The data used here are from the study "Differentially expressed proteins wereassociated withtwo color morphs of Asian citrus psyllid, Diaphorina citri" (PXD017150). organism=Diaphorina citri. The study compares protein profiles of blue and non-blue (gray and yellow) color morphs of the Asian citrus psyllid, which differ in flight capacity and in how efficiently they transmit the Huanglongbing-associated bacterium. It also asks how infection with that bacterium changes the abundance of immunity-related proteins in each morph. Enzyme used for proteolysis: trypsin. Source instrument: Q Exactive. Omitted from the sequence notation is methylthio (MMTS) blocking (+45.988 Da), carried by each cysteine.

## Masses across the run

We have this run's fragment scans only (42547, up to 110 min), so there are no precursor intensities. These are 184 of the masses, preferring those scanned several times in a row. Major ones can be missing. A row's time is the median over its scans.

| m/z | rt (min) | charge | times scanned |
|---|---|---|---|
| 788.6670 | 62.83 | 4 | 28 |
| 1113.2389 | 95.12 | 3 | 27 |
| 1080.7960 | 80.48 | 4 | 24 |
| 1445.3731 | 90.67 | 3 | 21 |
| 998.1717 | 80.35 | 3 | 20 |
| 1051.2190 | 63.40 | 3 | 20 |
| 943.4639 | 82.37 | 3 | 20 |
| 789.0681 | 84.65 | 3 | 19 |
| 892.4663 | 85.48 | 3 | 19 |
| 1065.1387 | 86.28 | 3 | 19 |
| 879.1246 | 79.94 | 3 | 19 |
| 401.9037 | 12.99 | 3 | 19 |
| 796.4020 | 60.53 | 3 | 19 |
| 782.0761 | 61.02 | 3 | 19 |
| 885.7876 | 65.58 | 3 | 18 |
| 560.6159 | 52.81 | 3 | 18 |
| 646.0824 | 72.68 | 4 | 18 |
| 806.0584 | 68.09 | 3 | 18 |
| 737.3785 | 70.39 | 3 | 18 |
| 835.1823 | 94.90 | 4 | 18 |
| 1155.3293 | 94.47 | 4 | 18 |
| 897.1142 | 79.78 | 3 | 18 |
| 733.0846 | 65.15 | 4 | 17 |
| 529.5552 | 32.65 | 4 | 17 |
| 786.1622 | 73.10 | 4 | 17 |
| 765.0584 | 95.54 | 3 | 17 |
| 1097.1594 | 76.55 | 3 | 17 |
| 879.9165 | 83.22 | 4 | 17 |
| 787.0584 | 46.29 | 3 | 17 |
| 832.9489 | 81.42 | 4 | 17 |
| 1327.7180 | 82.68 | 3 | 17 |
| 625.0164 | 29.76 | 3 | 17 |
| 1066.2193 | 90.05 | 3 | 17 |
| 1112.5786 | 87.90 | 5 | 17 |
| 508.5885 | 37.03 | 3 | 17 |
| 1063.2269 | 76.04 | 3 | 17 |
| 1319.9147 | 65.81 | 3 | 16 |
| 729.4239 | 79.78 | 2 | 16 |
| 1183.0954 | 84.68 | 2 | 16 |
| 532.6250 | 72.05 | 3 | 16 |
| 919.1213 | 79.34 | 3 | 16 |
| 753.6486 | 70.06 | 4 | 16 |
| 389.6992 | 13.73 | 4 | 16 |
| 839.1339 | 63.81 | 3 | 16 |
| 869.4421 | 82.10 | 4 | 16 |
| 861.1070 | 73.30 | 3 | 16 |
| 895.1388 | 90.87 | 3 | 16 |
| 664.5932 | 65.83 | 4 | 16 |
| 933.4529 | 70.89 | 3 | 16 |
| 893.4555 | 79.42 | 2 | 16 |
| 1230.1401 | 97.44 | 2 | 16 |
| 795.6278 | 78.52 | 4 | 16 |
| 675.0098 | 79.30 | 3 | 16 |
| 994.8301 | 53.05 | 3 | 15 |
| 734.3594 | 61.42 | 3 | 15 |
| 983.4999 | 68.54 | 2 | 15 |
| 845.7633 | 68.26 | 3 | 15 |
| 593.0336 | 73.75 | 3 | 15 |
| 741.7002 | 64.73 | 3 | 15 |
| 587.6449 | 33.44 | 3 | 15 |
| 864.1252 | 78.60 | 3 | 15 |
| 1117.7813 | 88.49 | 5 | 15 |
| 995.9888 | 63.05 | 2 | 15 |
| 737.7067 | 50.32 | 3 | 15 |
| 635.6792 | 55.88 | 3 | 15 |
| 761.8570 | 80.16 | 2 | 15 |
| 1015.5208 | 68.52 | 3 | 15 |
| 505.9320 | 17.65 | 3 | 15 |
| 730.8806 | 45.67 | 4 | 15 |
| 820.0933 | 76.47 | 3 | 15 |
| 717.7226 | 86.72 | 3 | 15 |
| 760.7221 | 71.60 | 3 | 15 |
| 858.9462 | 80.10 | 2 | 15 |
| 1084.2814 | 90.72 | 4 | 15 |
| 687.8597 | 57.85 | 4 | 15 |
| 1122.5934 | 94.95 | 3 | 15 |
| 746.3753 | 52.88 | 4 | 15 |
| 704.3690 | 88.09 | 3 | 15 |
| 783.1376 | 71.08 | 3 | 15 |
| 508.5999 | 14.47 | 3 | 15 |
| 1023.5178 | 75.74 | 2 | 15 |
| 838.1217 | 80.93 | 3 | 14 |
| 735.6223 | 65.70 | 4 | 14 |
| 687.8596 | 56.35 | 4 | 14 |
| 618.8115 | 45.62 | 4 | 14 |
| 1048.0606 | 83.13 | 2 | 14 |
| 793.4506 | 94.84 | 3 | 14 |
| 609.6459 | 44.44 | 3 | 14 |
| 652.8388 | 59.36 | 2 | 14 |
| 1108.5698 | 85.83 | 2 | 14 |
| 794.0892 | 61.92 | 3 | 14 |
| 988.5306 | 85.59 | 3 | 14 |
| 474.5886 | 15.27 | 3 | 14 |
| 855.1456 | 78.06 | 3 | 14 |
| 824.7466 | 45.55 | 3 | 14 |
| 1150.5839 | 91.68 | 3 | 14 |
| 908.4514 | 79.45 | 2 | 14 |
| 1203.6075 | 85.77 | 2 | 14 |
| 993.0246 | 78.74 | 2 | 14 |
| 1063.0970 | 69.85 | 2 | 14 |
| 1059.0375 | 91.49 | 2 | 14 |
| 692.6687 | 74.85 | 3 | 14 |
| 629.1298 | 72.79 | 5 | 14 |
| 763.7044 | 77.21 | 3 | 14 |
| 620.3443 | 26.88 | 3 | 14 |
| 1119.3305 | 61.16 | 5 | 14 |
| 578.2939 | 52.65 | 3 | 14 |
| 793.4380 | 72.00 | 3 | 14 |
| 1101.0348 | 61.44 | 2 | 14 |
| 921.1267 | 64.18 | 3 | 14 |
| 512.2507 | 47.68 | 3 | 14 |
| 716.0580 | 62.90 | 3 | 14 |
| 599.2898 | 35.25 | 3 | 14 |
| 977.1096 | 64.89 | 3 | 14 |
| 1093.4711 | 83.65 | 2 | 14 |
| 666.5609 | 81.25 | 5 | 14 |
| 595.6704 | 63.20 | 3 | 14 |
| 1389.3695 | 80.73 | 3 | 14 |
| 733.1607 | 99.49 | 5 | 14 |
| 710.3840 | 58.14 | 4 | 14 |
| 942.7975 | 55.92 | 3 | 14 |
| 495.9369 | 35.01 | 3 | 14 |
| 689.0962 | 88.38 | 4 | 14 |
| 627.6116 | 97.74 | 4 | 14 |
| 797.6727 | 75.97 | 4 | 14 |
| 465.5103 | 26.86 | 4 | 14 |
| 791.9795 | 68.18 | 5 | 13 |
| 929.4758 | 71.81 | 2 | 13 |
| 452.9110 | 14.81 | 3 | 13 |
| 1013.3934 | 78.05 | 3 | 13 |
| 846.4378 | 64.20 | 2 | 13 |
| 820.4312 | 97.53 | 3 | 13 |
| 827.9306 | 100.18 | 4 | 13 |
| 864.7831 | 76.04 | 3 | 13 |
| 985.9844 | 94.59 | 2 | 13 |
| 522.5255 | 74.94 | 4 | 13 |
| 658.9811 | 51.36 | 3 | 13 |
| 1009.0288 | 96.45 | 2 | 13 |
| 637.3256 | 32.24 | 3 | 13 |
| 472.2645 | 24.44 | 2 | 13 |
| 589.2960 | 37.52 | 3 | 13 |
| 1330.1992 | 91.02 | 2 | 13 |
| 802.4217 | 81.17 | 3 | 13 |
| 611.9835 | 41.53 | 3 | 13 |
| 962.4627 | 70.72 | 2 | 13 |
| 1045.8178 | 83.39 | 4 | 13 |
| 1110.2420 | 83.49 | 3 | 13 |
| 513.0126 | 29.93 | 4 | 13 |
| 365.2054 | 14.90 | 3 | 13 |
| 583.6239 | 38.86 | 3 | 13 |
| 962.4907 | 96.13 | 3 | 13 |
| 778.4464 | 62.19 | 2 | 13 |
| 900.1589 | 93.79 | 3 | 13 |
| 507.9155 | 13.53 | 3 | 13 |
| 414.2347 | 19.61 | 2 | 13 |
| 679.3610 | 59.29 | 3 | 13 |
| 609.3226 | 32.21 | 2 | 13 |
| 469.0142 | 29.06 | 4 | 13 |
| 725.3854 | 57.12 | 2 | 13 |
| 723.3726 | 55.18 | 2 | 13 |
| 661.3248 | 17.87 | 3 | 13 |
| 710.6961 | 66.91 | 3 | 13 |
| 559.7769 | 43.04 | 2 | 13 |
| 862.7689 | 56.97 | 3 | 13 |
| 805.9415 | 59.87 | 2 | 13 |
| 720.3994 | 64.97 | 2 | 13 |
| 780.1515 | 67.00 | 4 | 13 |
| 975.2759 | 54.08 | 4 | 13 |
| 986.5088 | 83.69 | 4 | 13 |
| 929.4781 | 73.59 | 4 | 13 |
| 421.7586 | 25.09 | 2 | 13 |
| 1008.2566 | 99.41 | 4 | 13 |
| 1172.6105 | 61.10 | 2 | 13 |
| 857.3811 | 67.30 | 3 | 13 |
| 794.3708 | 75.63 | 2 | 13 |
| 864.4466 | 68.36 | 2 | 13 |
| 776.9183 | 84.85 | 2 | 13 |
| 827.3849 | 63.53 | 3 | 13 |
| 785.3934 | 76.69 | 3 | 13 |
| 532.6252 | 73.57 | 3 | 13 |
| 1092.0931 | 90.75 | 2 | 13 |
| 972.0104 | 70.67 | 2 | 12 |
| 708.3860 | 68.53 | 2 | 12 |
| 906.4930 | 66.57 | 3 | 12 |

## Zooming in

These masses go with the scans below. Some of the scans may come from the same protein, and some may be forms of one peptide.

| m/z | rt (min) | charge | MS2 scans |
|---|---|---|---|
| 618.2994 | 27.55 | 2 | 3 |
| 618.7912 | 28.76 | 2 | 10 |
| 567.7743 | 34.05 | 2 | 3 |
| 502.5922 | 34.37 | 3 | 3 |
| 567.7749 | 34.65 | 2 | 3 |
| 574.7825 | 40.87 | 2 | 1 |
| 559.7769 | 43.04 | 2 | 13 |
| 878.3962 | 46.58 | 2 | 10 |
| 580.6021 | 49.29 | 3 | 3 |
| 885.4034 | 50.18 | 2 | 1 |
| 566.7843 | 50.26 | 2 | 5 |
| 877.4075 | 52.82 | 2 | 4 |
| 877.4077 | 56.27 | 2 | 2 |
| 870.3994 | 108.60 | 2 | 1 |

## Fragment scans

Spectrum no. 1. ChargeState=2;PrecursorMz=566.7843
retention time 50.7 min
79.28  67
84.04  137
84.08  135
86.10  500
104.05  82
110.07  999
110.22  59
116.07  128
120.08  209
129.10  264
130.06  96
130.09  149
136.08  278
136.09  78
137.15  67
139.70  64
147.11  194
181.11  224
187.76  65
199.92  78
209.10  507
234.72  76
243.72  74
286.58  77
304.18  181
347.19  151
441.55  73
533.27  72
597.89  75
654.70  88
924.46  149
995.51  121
Top hit: HALMFWGE(+14.02)K
Assignment confidence: 90%
Alternative assignments: none in contention
Fragment assignments:
ion	m/z
K-NH3 immonium	84.08
L/I immonium	86.10
M immonium	104.05
H immonium	110.07
F immonium	120.08
y1-H2O	129.10
y1-NH3	130.09
y1	147.11
a2	181.11
b2	209.10
b3-H2O	304.18
y3	347.19
y4	533.27
y8	995.51

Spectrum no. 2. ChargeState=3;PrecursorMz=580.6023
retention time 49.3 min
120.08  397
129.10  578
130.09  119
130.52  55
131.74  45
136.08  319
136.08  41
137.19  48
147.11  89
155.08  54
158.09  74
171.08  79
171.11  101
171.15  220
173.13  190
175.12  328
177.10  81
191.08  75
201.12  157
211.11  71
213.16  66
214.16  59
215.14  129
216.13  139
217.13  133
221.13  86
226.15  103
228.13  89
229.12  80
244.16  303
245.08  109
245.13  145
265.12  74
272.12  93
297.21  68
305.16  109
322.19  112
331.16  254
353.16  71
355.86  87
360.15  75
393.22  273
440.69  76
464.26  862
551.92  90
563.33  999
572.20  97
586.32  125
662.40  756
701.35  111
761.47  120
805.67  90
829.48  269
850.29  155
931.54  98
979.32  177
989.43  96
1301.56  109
Top hit: MSGGATDDDEVVVAAFR
Assignment confidence: 99%
Alternative assignments: none in contention
Fragment assignments:
ion	m/z
F immonium	120.08
y1-NH3	158.09
int. VA	171.11
y1	175.12
a2	191.08
int. EV-CO	201.12
int. EV-H2O	211.11
int. EV	229.12
int. DE	245.08
y2-NH3	305.16
y2	322.19
y3	393.22
y4	464.26
y5	563.33
y6	662.40
y7	761.47
b9	850.29
b10	979.32

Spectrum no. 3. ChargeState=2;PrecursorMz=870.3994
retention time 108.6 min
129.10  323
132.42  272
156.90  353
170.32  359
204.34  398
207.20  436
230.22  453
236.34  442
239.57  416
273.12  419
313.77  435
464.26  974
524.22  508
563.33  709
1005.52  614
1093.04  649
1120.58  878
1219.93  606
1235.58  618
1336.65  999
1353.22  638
Top hit: MSGGATDDDEVVVAAFR
Assignment confidence: 90%
Alternative assignments: none in contention
Fragment assignments:
ion	m/z
int. SGGA	273.12
y4	464.26
y5	563.33
y9	1005.52
y10	1120.58
y11	1235.58
y12	1336.65

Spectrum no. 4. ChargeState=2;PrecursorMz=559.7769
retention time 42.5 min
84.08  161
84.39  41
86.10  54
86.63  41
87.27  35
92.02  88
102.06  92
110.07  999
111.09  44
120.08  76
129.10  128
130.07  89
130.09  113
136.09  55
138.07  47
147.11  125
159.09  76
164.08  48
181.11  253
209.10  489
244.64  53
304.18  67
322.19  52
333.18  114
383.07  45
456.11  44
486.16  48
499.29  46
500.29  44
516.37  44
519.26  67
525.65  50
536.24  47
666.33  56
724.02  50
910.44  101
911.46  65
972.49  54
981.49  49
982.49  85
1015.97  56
Compared with scan 1, the neutral mass is about 14.01 Da lighter. The peaks in common include that scan's b2 and y1. Moved by the same mass: that scan's y3 to 333.18, y4 to 519.26, y8 to 981.49.
Top hit: HALMFWGEK
Assignment confidence: 99%
Alternative assignments: none in contention
Fragment assignments:
ion	m/z
K-NH3 immonium	84.08
L/I immonium	86.10
E immonium	102.06
H immonium	110.07
F immonium	120.08
y1-H2O	129.10
y1-NH3	130.09
y1	147.11
W immonium	159.09
a2	181.11
b2	209.10
b3-H2O	304.18
b3	322.19
y3	333.18
y4	519.26
y5	666.33
y7	910.44
y8	981.49

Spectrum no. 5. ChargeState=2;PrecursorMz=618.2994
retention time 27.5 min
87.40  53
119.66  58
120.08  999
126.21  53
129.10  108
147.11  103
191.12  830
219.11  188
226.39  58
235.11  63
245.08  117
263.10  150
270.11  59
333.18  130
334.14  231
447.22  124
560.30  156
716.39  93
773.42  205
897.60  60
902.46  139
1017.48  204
Top hit: AFDEGGVINGEK
Assignment confidence: 99%
Alternative assignments: none in contention
Fragment assignments:
ion	m/z
F immonium	120.08
y1-H2O	129.10
y1	147.11
a2	191.12
b2	219.11
int. FD-CO	235.11
int. DE	245.08
int. FD	263.10
y3	333.18
b3	334.14
y4	447.22
y5	560.30
y7	716.39
y8	773.42
y9	902.46
y10	1017.48

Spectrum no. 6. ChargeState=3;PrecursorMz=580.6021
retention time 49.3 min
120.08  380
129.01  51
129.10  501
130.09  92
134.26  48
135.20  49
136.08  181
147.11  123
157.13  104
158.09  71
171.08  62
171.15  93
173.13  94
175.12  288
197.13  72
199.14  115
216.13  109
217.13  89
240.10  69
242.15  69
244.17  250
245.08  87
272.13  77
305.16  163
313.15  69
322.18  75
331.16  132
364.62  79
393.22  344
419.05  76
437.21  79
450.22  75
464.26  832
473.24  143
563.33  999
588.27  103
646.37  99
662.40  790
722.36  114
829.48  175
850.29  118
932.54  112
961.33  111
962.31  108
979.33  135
The same precursor as scan 2 and at about the same time. The peaks in common include scan 2's b9, b10, y1, y2, y3, y4, y5 and y6.
Top hit: MSGGATDDDEVVVAAFR
Assignment confidence: 99%
Alternative assignments: none in contention
Fragment assignments:
ion	m/z
F immonium	120.08
y1-NH3	158.09
int. VV-CO	171.15
y1	175.12
int. VV	199.14
int. VAA	242.15
int. DE	245.08
y2-NH3	305.16
y2	322.18
y3	393.22
y4	464.26
y5	563.33
y6	662.40
b9	850.29
b10-H2O	961.33
b10	979.33

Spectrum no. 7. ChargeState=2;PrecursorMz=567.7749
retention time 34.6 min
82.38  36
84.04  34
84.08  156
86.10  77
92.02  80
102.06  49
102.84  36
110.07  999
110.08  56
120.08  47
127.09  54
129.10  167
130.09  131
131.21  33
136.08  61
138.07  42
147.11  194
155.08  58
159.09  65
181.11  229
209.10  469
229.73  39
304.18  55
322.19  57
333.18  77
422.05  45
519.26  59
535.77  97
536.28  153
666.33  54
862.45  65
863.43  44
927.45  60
Compared with scan 4, this peptide measures about 16.00 Da heavier. Recurring here: that scan's b2, b3, y1, y3, y4 and y5.
Top hit: HALM(+15.99)FWGEK
Assignment confidence: 99%
Alternative assignments: none in contention
Fragment assignments:
ion	m/z
E-H2O immonium	84.04
K-NH3 immonium	84.08
L/I immonium	86.10
E immonium	102.06
H immonium	110.07
F immonium	120.08
y1-H2O	129.10
y1-NH3	130.09
y1	147.11
W immonium	159.09
a2	181.11
b2	209.10
b3-H2O	304.18
b3	322.19
y3	333.18
y4	519.26
precursor-CH4SO++	535.77
y5	666.33
y7-CH4SO	862.45

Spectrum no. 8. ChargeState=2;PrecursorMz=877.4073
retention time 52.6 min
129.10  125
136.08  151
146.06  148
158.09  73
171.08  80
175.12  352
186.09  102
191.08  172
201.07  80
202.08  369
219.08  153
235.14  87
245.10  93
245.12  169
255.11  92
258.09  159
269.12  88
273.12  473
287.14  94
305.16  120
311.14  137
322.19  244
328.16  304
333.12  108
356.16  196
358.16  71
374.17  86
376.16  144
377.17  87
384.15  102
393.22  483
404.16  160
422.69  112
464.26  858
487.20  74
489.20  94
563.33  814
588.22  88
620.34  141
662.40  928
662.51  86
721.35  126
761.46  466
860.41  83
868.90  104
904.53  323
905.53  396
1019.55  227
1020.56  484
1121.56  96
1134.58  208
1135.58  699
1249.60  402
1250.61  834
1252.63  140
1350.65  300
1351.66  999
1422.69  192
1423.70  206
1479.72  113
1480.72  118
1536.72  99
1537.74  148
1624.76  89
Against scan 2, the neutral mass is about 14.01 Da heavier. The peaks in common include scan 2's y1, y2, y3, y4, y5, y6 and y7.
Top hit: MSGGATDDDE(+14.02)VVVAAFR
Assignment confidence: 90%
Alternative assignments: none in contention
Fragment assignments:
ion	m/z
y1-NH3	158.09
y1	175.12
int. GGA	186.09
a2	191.08
b2-H2O	201.07
int. SGG	202.08
b2	219.08
b3-H2O	258.09
int. SGGA	273.12
int. GGAT	287.14
y2-NH3	305.16
y2	322.19
b4	333.12
int. DE(+14.02)V	358.16
a5	376.16
y3	393.22
b5	404.16
y4	464.26
b6-H2O	487.20
y5	563.33
y6	662.40
y7	761.46
precursor-NH3++	868.90
y8	904.53
y9	1019.55
y10	1134.58
y11	1249.60
y12	1350.65

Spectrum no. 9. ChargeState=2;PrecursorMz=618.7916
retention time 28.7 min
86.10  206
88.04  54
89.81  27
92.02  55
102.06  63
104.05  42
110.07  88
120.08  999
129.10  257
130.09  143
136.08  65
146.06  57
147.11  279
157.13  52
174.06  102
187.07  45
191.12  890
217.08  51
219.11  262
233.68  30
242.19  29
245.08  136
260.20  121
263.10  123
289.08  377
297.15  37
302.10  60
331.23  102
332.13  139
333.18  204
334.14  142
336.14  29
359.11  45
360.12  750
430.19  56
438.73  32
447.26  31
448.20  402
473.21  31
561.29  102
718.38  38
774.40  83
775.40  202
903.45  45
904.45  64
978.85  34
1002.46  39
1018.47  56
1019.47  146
Compared with scan 5, this peptide measures about 0.98 Da heavier. Shared peaks include that scan's b2, b3, y1 and y3. Moved by the same mass: scan 5's y4 to 448.20, y5 to 561.29, y8 to 774.40, y9 to 903.45, y10 to 1018.47.
Top hit: AFDEGGVIN(+0.98)GEK
Assignment confidence: 99%
Alternative assignments: none in contention
Fragment assignments:
ion	m/z
L/I immonium	86.10
D immonium	88.04
E immonium	102.06
F immonium	120.08
y1-H2O	129.10
y1-NH3	130.09
y1	147.11
int. EG	187.07
a2	191.12
int. DE-CO	217.08
b2	219.11
int. DE	245.08
int. FD	263.10
int. DEG	302.10
y3	333.18
b3	334.14
y4-H2O	430.19
y4	448.20
y5	561.29
y8	774.40
y9	903.45
y10	1018.47

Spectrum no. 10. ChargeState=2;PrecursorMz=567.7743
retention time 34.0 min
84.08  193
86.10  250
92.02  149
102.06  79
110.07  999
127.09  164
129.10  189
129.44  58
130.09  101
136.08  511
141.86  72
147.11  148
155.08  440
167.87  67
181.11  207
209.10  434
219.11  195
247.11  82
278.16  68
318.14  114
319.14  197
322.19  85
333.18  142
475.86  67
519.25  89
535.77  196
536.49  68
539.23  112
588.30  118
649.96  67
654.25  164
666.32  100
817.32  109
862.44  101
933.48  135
Same precursor as scan 7. The peaks in common include that scan's b2, b3, y1, y3 and y5.
Top hit: HALM(+15.99)FWGEK
Assignment confidence: 99%
Alternative assignments: none in contention
Fragment assignments:
ion	m/z
K-NH3 immonium	84.08
L/I immonium	86.10
E immonium	102.06
H immonium	110.07
y1-H2O	129.10
y1-NH3	130.09
y1	147.11
a2	181.11
b2	209.10
b3	322.19
y3	333.18
y4	519.25
precursor-CH4SO++	535.77
y5	666.32
y7-CH4SO	862.44
y8-CH4SO	933.48

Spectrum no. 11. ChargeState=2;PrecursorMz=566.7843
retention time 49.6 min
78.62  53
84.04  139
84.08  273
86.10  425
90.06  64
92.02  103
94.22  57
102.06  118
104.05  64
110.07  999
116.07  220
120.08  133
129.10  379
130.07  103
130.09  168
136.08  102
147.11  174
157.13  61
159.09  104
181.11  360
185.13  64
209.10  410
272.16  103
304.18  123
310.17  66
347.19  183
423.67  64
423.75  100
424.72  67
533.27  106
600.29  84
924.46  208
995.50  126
The same precursor as scan 1. Shared peaks include that scan's b2, y1, y3, y4 and y8.
Top hit: HALMFWGE(+14.02)K
Assignment confidence: 90%
Alternative assignments: none in contention
Fragment assignments:
ion	m/z
K-NH3 immonium	84.08
L/I immonium	86.10
M immonium	104.05
H immonium	110.07
F immonium	120.08
y1-H2O	129.10
y1-NH3	130.09
y1	147.11
int. AL-CO	157.13
W immonium	159.09
a2	181.11
int. AL	185.13
b2	209.10
y2-H2O	272.16
b3-H2O	304.18
y3	347.19
y4	533.27
b5	600.29
y7	924.46
y8	995.50

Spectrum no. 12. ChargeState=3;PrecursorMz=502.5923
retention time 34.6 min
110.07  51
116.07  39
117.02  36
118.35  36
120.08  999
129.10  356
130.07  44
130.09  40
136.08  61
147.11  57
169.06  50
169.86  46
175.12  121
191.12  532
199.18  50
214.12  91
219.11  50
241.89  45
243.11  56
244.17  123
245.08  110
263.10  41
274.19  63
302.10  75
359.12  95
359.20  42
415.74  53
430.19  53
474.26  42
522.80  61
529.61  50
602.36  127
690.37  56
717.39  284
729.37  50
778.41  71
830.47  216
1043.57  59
Compared with scan 9, this peptide measures about 269.19 Da heavier. Recurring here: that scan's b2. Moved by the same mass: scan 9's y3 to 602.36 (y5 here), y4 to 717.39 (y6 here), y5 to 830.47 (y7 here), y8 to 1043.57 (y10 here).
Top hit: AFDEGGVIN(+0.98)GEKLR
Assignment confidence: 90%
Alternative assignments: none in contention
Fragment assignments:
ion	m/z
F immonium	120.08
y1	175.12
a2	191.12
int. GGV	214.12
b2	219.11
int. DE	245.08
int. FD	263.10
int. DEG	302.10
int. DEGG	359.12
y6++	359.20
y7++	415.74
int. N(+0.98)GEK	430.19
y5	602.36
y6	717.39
y7	830.47
y10	1043.57

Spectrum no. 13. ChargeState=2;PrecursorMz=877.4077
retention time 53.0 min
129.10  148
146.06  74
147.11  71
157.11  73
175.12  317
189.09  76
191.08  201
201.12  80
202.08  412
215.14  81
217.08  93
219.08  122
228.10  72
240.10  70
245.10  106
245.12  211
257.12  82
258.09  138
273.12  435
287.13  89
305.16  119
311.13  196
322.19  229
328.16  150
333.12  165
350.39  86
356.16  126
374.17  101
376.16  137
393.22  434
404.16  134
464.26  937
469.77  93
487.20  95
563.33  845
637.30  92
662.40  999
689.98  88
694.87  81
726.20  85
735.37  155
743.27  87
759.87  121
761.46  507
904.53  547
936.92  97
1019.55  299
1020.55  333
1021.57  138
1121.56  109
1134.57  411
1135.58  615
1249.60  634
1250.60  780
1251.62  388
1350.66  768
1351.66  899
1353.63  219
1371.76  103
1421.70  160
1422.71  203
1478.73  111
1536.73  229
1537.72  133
The same precursor as scan 8 and at about the same time. Recurring here: that scan's y5, y6, y7, y8, y9, y10, y11 and y12.
Top hit: MSGGATDDDE(+14.02)VVVAAFR
Assignment confidence: 90%
Alternative assignments: none in contention
Fragment assignments:
ion	m/z
y1-H2O	157.11
y1	175.12
int. TD-CO	189.09
a2	191.08
int. SGG	202.08
int. TD	217.08
b2	219.08
b3-H2O	258.09
int. SGGA	273.12
int. GGAT	287.13
y2-NH3	305.16
y2	322.19
b4	333.12
a5	376.16
y3	393.22
b5	404.16
y4	464.26
b6-H2O	487.20
y5	563.33
y6	662.40
y15-NH3++	759.87
y7	761.46
y8	904.53
y9	1019.55
y9 isotope	1020.55
y10	1134.57
y11	1249.60
y11 isotope	1250.60
y12	1350.66
y12 isotope	1351.66
y13	1421.70
y13 isotope	1422.71

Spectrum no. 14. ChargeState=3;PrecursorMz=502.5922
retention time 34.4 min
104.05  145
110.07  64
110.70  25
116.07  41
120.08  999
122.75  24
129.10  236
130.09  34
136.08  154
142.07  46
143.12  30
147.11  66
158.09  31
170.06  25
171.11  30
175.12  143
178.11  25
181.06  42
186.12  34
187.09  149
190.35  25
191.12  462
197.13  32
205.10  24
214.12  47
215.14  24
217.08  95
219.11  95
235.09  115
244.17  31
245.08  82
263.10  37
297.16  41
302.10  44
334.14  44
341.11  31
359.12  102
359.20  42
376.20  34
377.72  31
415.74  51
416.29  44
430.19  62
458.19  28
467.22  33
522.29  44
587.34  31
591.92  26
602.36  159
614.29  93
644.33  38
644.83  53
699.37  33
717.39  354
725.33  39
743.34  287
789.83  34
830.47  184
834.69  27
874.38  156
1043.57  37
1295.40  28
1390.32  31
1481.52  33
Same precursor as scan 12 and at about the same time. The peaks in common include scan 12's b2, y1, y5, y6, y6++, y7, y7++ and y10.
Top hit: AFDEGGVIN(+0.98)GEKLR
Assignment confidence: 99%
Alternative assignments: none in contention
Fragment assignments:
ion	m/z
F immonium	120.08
y1-NH3	158.09
y1	175.12
a2	191.12
int. GGV	214.12
int. DE-CO	217.08
b2	219.11
int. DE	245.08
int. FD	263.10
int. DEG	302.10
b3	334.14
int. DEGG	359.12
y6++	359.20
y7++	415.74
y3	416.29
int. N(+0.98)GEK	430.19
y10++	522.29
y5	602.36
y12++	644.33
y12++ isotope	644.83
y6-H2O	699.37
y6	717.39
y7	830.47
y10	1043.57

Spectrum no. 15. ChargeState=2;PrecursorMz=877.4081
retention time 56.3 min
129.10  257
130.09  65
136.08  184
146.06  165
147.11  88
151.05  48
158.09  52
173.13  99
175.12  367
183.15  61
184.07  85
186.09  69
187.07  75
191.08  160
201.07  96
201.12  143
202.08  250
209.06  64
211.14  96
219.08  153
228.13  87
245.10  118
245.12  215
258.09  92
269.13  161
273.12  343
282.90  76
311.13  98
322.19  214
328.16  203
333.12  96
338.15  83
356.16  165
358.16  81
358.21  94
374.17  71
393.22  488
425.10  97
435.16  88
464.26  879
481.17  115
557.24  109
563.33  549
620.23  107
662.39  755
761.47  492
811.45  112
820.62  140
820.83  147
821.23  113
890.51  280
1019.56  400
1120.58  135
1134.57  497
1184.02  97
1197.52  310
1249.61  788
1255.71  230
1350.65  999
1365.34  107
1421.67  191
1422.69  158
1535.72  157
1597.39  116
Top hit: no confident match

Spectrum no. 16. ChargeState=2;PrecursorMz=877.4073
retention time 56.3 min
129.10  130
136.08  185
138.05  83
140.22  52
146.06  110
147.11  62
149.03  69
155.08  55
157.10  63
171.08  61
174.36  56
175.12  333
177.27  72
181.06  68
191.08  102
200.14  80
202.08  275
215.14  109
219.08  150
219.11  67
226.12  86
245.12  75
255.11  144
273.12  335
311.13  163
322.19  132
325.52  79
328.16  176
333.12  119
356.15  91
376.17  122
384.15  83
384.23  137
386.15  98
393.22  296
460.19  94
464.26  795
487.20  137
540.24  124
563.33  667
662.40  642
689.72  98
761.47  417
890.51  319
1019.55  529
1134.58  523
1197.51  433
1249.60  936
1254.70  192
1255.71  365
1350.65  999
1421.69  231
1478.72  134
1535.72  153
Top hit: no reliable match

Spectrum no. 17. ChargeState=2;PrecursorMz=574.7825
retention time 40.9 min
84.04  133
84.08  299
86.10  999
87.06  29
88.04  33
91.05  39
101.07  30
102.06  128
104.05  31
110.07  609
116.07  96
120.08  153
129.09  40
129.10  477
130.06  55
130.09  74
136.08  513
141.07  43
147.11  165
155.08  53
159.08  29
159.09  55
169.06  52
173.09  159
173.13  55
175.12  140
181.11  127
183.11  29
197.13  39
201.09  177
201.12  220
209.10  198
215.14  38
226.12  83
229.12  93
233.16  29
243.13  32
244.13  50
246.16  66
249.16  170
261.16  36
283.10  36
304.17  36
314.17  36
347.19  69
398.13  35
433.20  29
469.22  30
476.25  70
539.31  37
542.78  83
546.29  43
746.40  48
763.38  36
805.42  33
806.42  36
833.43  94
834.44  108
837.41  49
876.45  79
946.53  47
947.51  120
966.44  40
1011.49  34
Top hit: HALM(+15.99)FWGE(+14.02)K
Assignment confidence: 45%
Alternative assignments: none in contention
Fragment assignments:
ion	m/z
K-NH3 immonium	84.08
L/I immonium	86.10
M immonium	104.05
H immonium	110.07
F immonium	120.08
y1-H2O	129.10
y1-NH3	130.09
y1	147.11
W immonium	159.09
a2	181.11
b2	209.10
y3	347.19
b4	469.22
precursor-CH4SO++	542.78
y6-CH4SO	763.38
y7-CH4SO	876.45
y8	1011.49

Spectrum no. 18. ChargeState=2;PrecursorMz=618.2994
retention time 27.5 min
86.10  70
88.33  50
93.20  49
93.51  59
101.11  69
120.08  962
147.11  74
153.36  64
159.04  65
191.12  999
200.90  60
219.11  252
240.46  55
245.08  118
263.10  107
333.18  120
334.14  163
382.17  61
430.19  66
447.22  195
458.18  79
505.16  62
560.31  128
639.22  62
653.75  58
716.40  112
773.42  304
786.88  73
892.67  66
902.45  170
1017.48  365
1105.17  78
The same precursor as scan 5 and at about the same time. Shared peaks include scan 5's y1, y3, y4, y5, y7, y8, y9 and y10.
Top hit: AFDEGGVINGEK
Assignment confidence: 99%
Alternative assignments: none in contention
Fragment assignments:
ion	m/z
L/I immonium	86.10
K immonium	101.11
F immonium	120.08
y1	147.11
a2	191.12
b2	219.11
int. DE	245.08
int. FD	263.10
y3	333.18
b3	334.14
y4-NH3	430.19
y4	447.22
y5	560.31
y7	716.40
y8	773.42
y9	902.45
y10	1017.48

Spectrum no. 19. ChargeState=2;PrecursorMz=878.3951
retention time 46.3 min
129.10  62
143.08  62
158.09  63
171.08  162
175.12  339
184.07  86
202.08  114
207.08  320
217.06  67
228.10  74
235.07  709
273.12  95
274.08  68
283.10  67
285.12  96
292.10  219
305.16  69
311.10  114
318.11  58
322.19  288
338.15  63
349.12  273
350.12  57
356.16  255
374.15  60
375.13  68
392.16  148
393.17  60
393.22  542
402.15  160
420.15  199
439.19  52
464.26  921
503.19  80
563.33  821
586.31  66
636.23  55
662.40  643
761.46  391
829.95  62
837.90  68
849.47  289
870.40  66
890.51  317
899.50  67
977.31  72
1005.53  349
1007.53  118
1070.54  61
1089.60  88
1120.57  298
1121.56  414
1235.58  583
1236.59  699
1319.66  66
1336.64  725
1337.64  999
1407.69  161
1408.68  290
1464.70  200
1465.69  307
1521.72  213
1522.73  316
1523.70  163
Against scan 2, this peptide measures about 15.99 Da heavier. Recurring here: that scan's y1, y2, y3, y4, y5, y6 and y7.
Top hit: M(+15.99)SGGATDDDEVVVAAFR
Assignment confidence: 99%
Alternative assignments: none in contention
Fragment assignments:
ion	m/z
int. AA	143.08
y1-NH3	158.09
b2-CH4SO	171.08
y1	175.12
int. SGG-H2O	184.07
int. SGG	202.08
a2	207.08
b2-H2O	217.06
b3-CH4SO	228.10
b2	235.07
int. SGGA	273.12
b3-H2O	274.08
b4-CH4SO	285.12
b3	292.10
y2-NH3	305.16
y2	322.19
b4	349.12
b5-CH4SO	356.16
a5	392.16
y3	393.22
b5-H2O	402.15
b5	420.15
y4	464.26
b6-H2O	503.19
y5	563.33
b7	636.23
y6	662.40
y7	761.46
y8	890.51
b10-H2O	977.31
y9	1005.53
y10	1120.57
y11	1235.58
y11 isotope	1236.59
y12	1336.64
y12 isotope	1337.64
y13	1407.69
y14	1464.70
y14 isotope	1465.69
y15	1521.72
y15 isotope	1522.73

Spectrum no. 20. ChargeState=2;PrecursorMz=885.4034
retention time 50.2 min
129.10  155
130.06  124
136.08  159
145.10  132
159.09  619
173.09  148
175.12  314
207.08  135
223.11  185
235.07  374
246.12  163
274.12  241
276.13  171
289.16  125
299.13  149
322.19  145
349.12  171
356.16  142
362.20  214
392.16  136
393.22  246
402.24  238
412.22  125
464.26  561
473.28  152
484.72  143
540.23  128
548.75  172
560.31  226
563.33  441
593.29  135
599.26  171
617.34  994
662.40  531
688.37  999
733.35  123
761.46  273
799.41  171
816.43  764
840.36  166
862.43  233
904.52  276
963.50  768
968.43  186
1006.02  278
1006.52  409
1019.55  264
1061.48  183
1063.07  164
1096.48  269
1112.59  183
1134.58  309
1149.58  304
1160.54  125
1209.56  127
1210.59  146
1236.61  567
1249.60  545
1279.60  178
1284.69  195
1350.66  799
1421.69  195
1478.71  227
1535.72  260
Relative to scan 19, the neutral mass is about 14.02 Da heavier. Shared peaks include scan 19's b4, y1, y2, y3, y4, y5, y6 and y7. Shifted by that mass: scan 19's y8 to 904.52, y9 to 1019.55, y10 to 1134.58, y11 to 1249.60, y12 to 1350.66.
Top hit: M(+15.99)SGGATDDDE(+14.02)VVVAAFR
Assignment confidence: 90%
Alternative assignments: none in contention
Fragment assignments:
ion	m/z
y1	175.12
a2	207.08
b2	235.07
y2	322.19
b4	349.12
b5-CH4SO	356.16
y3	393.22
y4	464.26
y5	563.33
y6	662.40
y7	761.46
y8	904.52
y9	1019.55
y10	1134.58
y11	1249.60
y12	1350.66
y13	1421.69
y14	1478.71
y15	1535.72

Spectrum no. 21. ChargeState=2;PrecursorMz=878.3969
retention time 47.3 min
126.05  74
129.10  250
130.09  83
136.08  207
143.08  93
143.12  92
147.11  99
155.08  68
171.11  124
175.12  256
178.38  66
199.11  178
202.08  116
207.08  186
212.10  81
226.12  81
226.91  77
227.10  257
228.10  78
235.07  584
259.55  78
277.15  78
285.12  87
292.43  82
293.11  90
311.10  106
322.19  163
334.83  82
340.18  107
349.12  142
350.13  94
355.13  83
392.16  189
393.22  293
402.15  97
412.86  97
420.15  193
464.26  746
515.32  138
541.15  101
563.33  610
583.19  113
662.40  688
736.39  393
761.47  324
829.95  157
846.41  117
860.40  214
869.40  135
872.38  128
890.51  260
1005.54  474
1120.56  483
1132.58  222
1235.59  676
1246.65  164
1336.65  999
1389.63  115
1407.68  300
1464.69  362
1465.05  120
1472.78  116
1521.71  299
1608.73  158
The same precursor as scan 19. Shared peaks include scan 19's y8, y9, y10, y11, y12, y13, y14 and y15.
Top hit: M(+15.99)SGGATDDDEVVVAAFR
Assignment confidence: 99%
Alternative assignments: none in contention
Fragment assignments:
ion	m/z
int. AA	143.08
int. VA-CO	143.12
int. VA	171.11
y1	175.12
a2	207.08
b2	235.07
y2	322.19
b4	349.12
a5	392.16
y3	393.22
b5-H2O	402.15
b5	420.15
y4	464.26
y5	563.33
y6	662.40
y7	761.47
precursor-H2O++	869.40
y8	890.51
y9	1005.54
y10	1120.56
y11	1235.59
y12	1336.65
y13	1407.68
y14	1464.69
y15	1521.71
y16	1608.73

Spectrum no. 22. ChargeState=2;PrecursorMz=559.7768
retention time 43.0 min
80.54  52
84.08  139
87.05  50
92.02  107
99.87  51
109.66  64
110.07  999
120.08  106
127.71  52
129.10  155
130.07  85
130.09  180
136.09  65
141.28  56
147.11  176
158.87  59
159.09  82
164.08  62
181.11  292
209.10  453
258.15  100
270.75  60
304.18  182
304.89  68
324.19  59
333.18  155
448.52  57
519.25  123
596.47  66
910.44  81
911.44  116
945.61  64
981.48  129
The same precursor as scan 4. The peaks in common include scan 4's b2, y1, y3, y4, y7 and y8.
Top hit: HALMFWGEK
Assignment confidence: 99%
Alternative assignments: none in contention
Fragment assignments:
ion	m/z
K-NH3 immonium	84.08
H immonium	110.07
F immonium	120.08
y1-H2O	129.10
y1-NH3	130.09
y1	147.11
W immonium	159.09
a2	181.11
b2	209.10
y2-H2O	258.15
b3-H2O	304.18
y3	333.18
y4	519.25
y7	910.44
y8	981.48

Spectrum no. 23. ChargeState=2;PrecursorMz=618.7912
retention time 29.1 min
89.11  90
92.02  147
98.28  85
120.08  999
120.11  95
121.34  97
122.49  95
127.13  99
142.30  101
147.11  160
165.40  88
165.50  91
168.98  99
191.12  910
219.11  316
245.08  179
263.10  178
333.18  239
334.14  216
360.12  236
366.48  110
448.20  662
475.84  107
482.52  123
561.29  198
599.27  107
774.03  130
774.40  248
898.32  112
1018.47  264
Same precursor as scan 9 and at about the same time. Recurring here: scan 9's b2, b3, y1, y3, y4, y5, y8 and y10.
Top hit: AFDEGGVIN(+0.98)GEK
Assignment confidence: 99%
Alternative assignments: none in contention
Fragment assignments:
ion	m/z
F immonium	120.08
y1	147.11
a2	191.12
b2	219.11
int. DE	245.08
int. FD	263.10
y3	333.18
b3	334.14
y4	448.20
y5	561.29
y8	774.40
y10	1018.47

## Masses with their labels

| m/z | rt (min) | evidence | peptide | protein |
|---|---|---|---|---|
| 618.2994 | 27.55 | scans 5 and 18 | AFDEGGVINGEK | Myosin regulatory light chain 2 (A0A3Q0J580) |
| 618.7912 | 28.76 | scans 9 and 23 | AFDEGGVIN(+0.98)GEK | Myosin regulatory light chain 2 (A0A3Q0J580) |
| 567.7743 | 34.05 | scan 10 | HALM(+15.99)FWGEK | Myosin regulatory light chain 2 (A0A3Q0J580) |
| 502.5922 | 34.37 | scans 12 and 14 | AFDEGGVIN(+0.98)GEKLR | Myosin regulatory light chain 2 (A0A3Q0J580) |
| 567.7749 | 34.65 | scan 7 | HALM(+15.99)FWGEK | Myosin regulatory light chain 2 (A0A3Q0J580) |
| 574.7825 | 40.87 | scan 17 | HALM(+15.99)FWGE(+14.02)K (only a guess) | Myosin regulatory light chain 2 (A0A3Q0J580), if the peptide is right |
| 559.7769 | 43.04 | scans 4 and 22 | HALMFWGEK | Myosin regulatory light chain 2 (A0A3Q0J580) |
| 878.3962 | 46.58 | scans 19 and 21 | M(+15.99)SGGATDDDEVVVAAFR | Myosin regulatory light chain 2 (A0A3Q0J580) |
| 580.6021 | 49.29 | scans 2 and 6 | MSGGATDDDEVVVAAFR | Myosin regulatory light chain 2 (A0A3Q0J580) |
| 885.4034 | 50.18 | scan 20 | M(+15.99)SGGATDDDE(+14.02)VVVAAFR | Myosin regulatory light chain 2 (A0A3Q0J580) |
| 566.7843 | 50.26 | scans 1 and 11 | HALMFWGE(+14.02)K | Myosin regulatory light chain 2 (A0A3Q0J580) |
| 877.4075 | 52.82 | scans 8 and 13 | MSGGATDDDE(+14.02)VVVAAFR | Myosin regulatory light chain 2 (A0A3Q0J580) |
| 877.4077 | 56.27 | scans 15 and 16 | unknown | - |
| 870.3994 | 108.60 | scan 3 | MSGGATDDDEVVVAAFR | Myosin regulatory light chain 2 (A0A3Q0J580) |

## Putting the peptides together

- Scans 1, 2, 3, 4, 5, 6, 7, 8, 9, 10, 11, 12, 13, 14, 18, 19, 20, 21, 22 and 23: 4 peptides of Myosin regulatory light chain 2 (LOC103515034, A0A3Q0J580). These scans cover residues 54-93 of its 131 residues. Scan 17 may belong here too.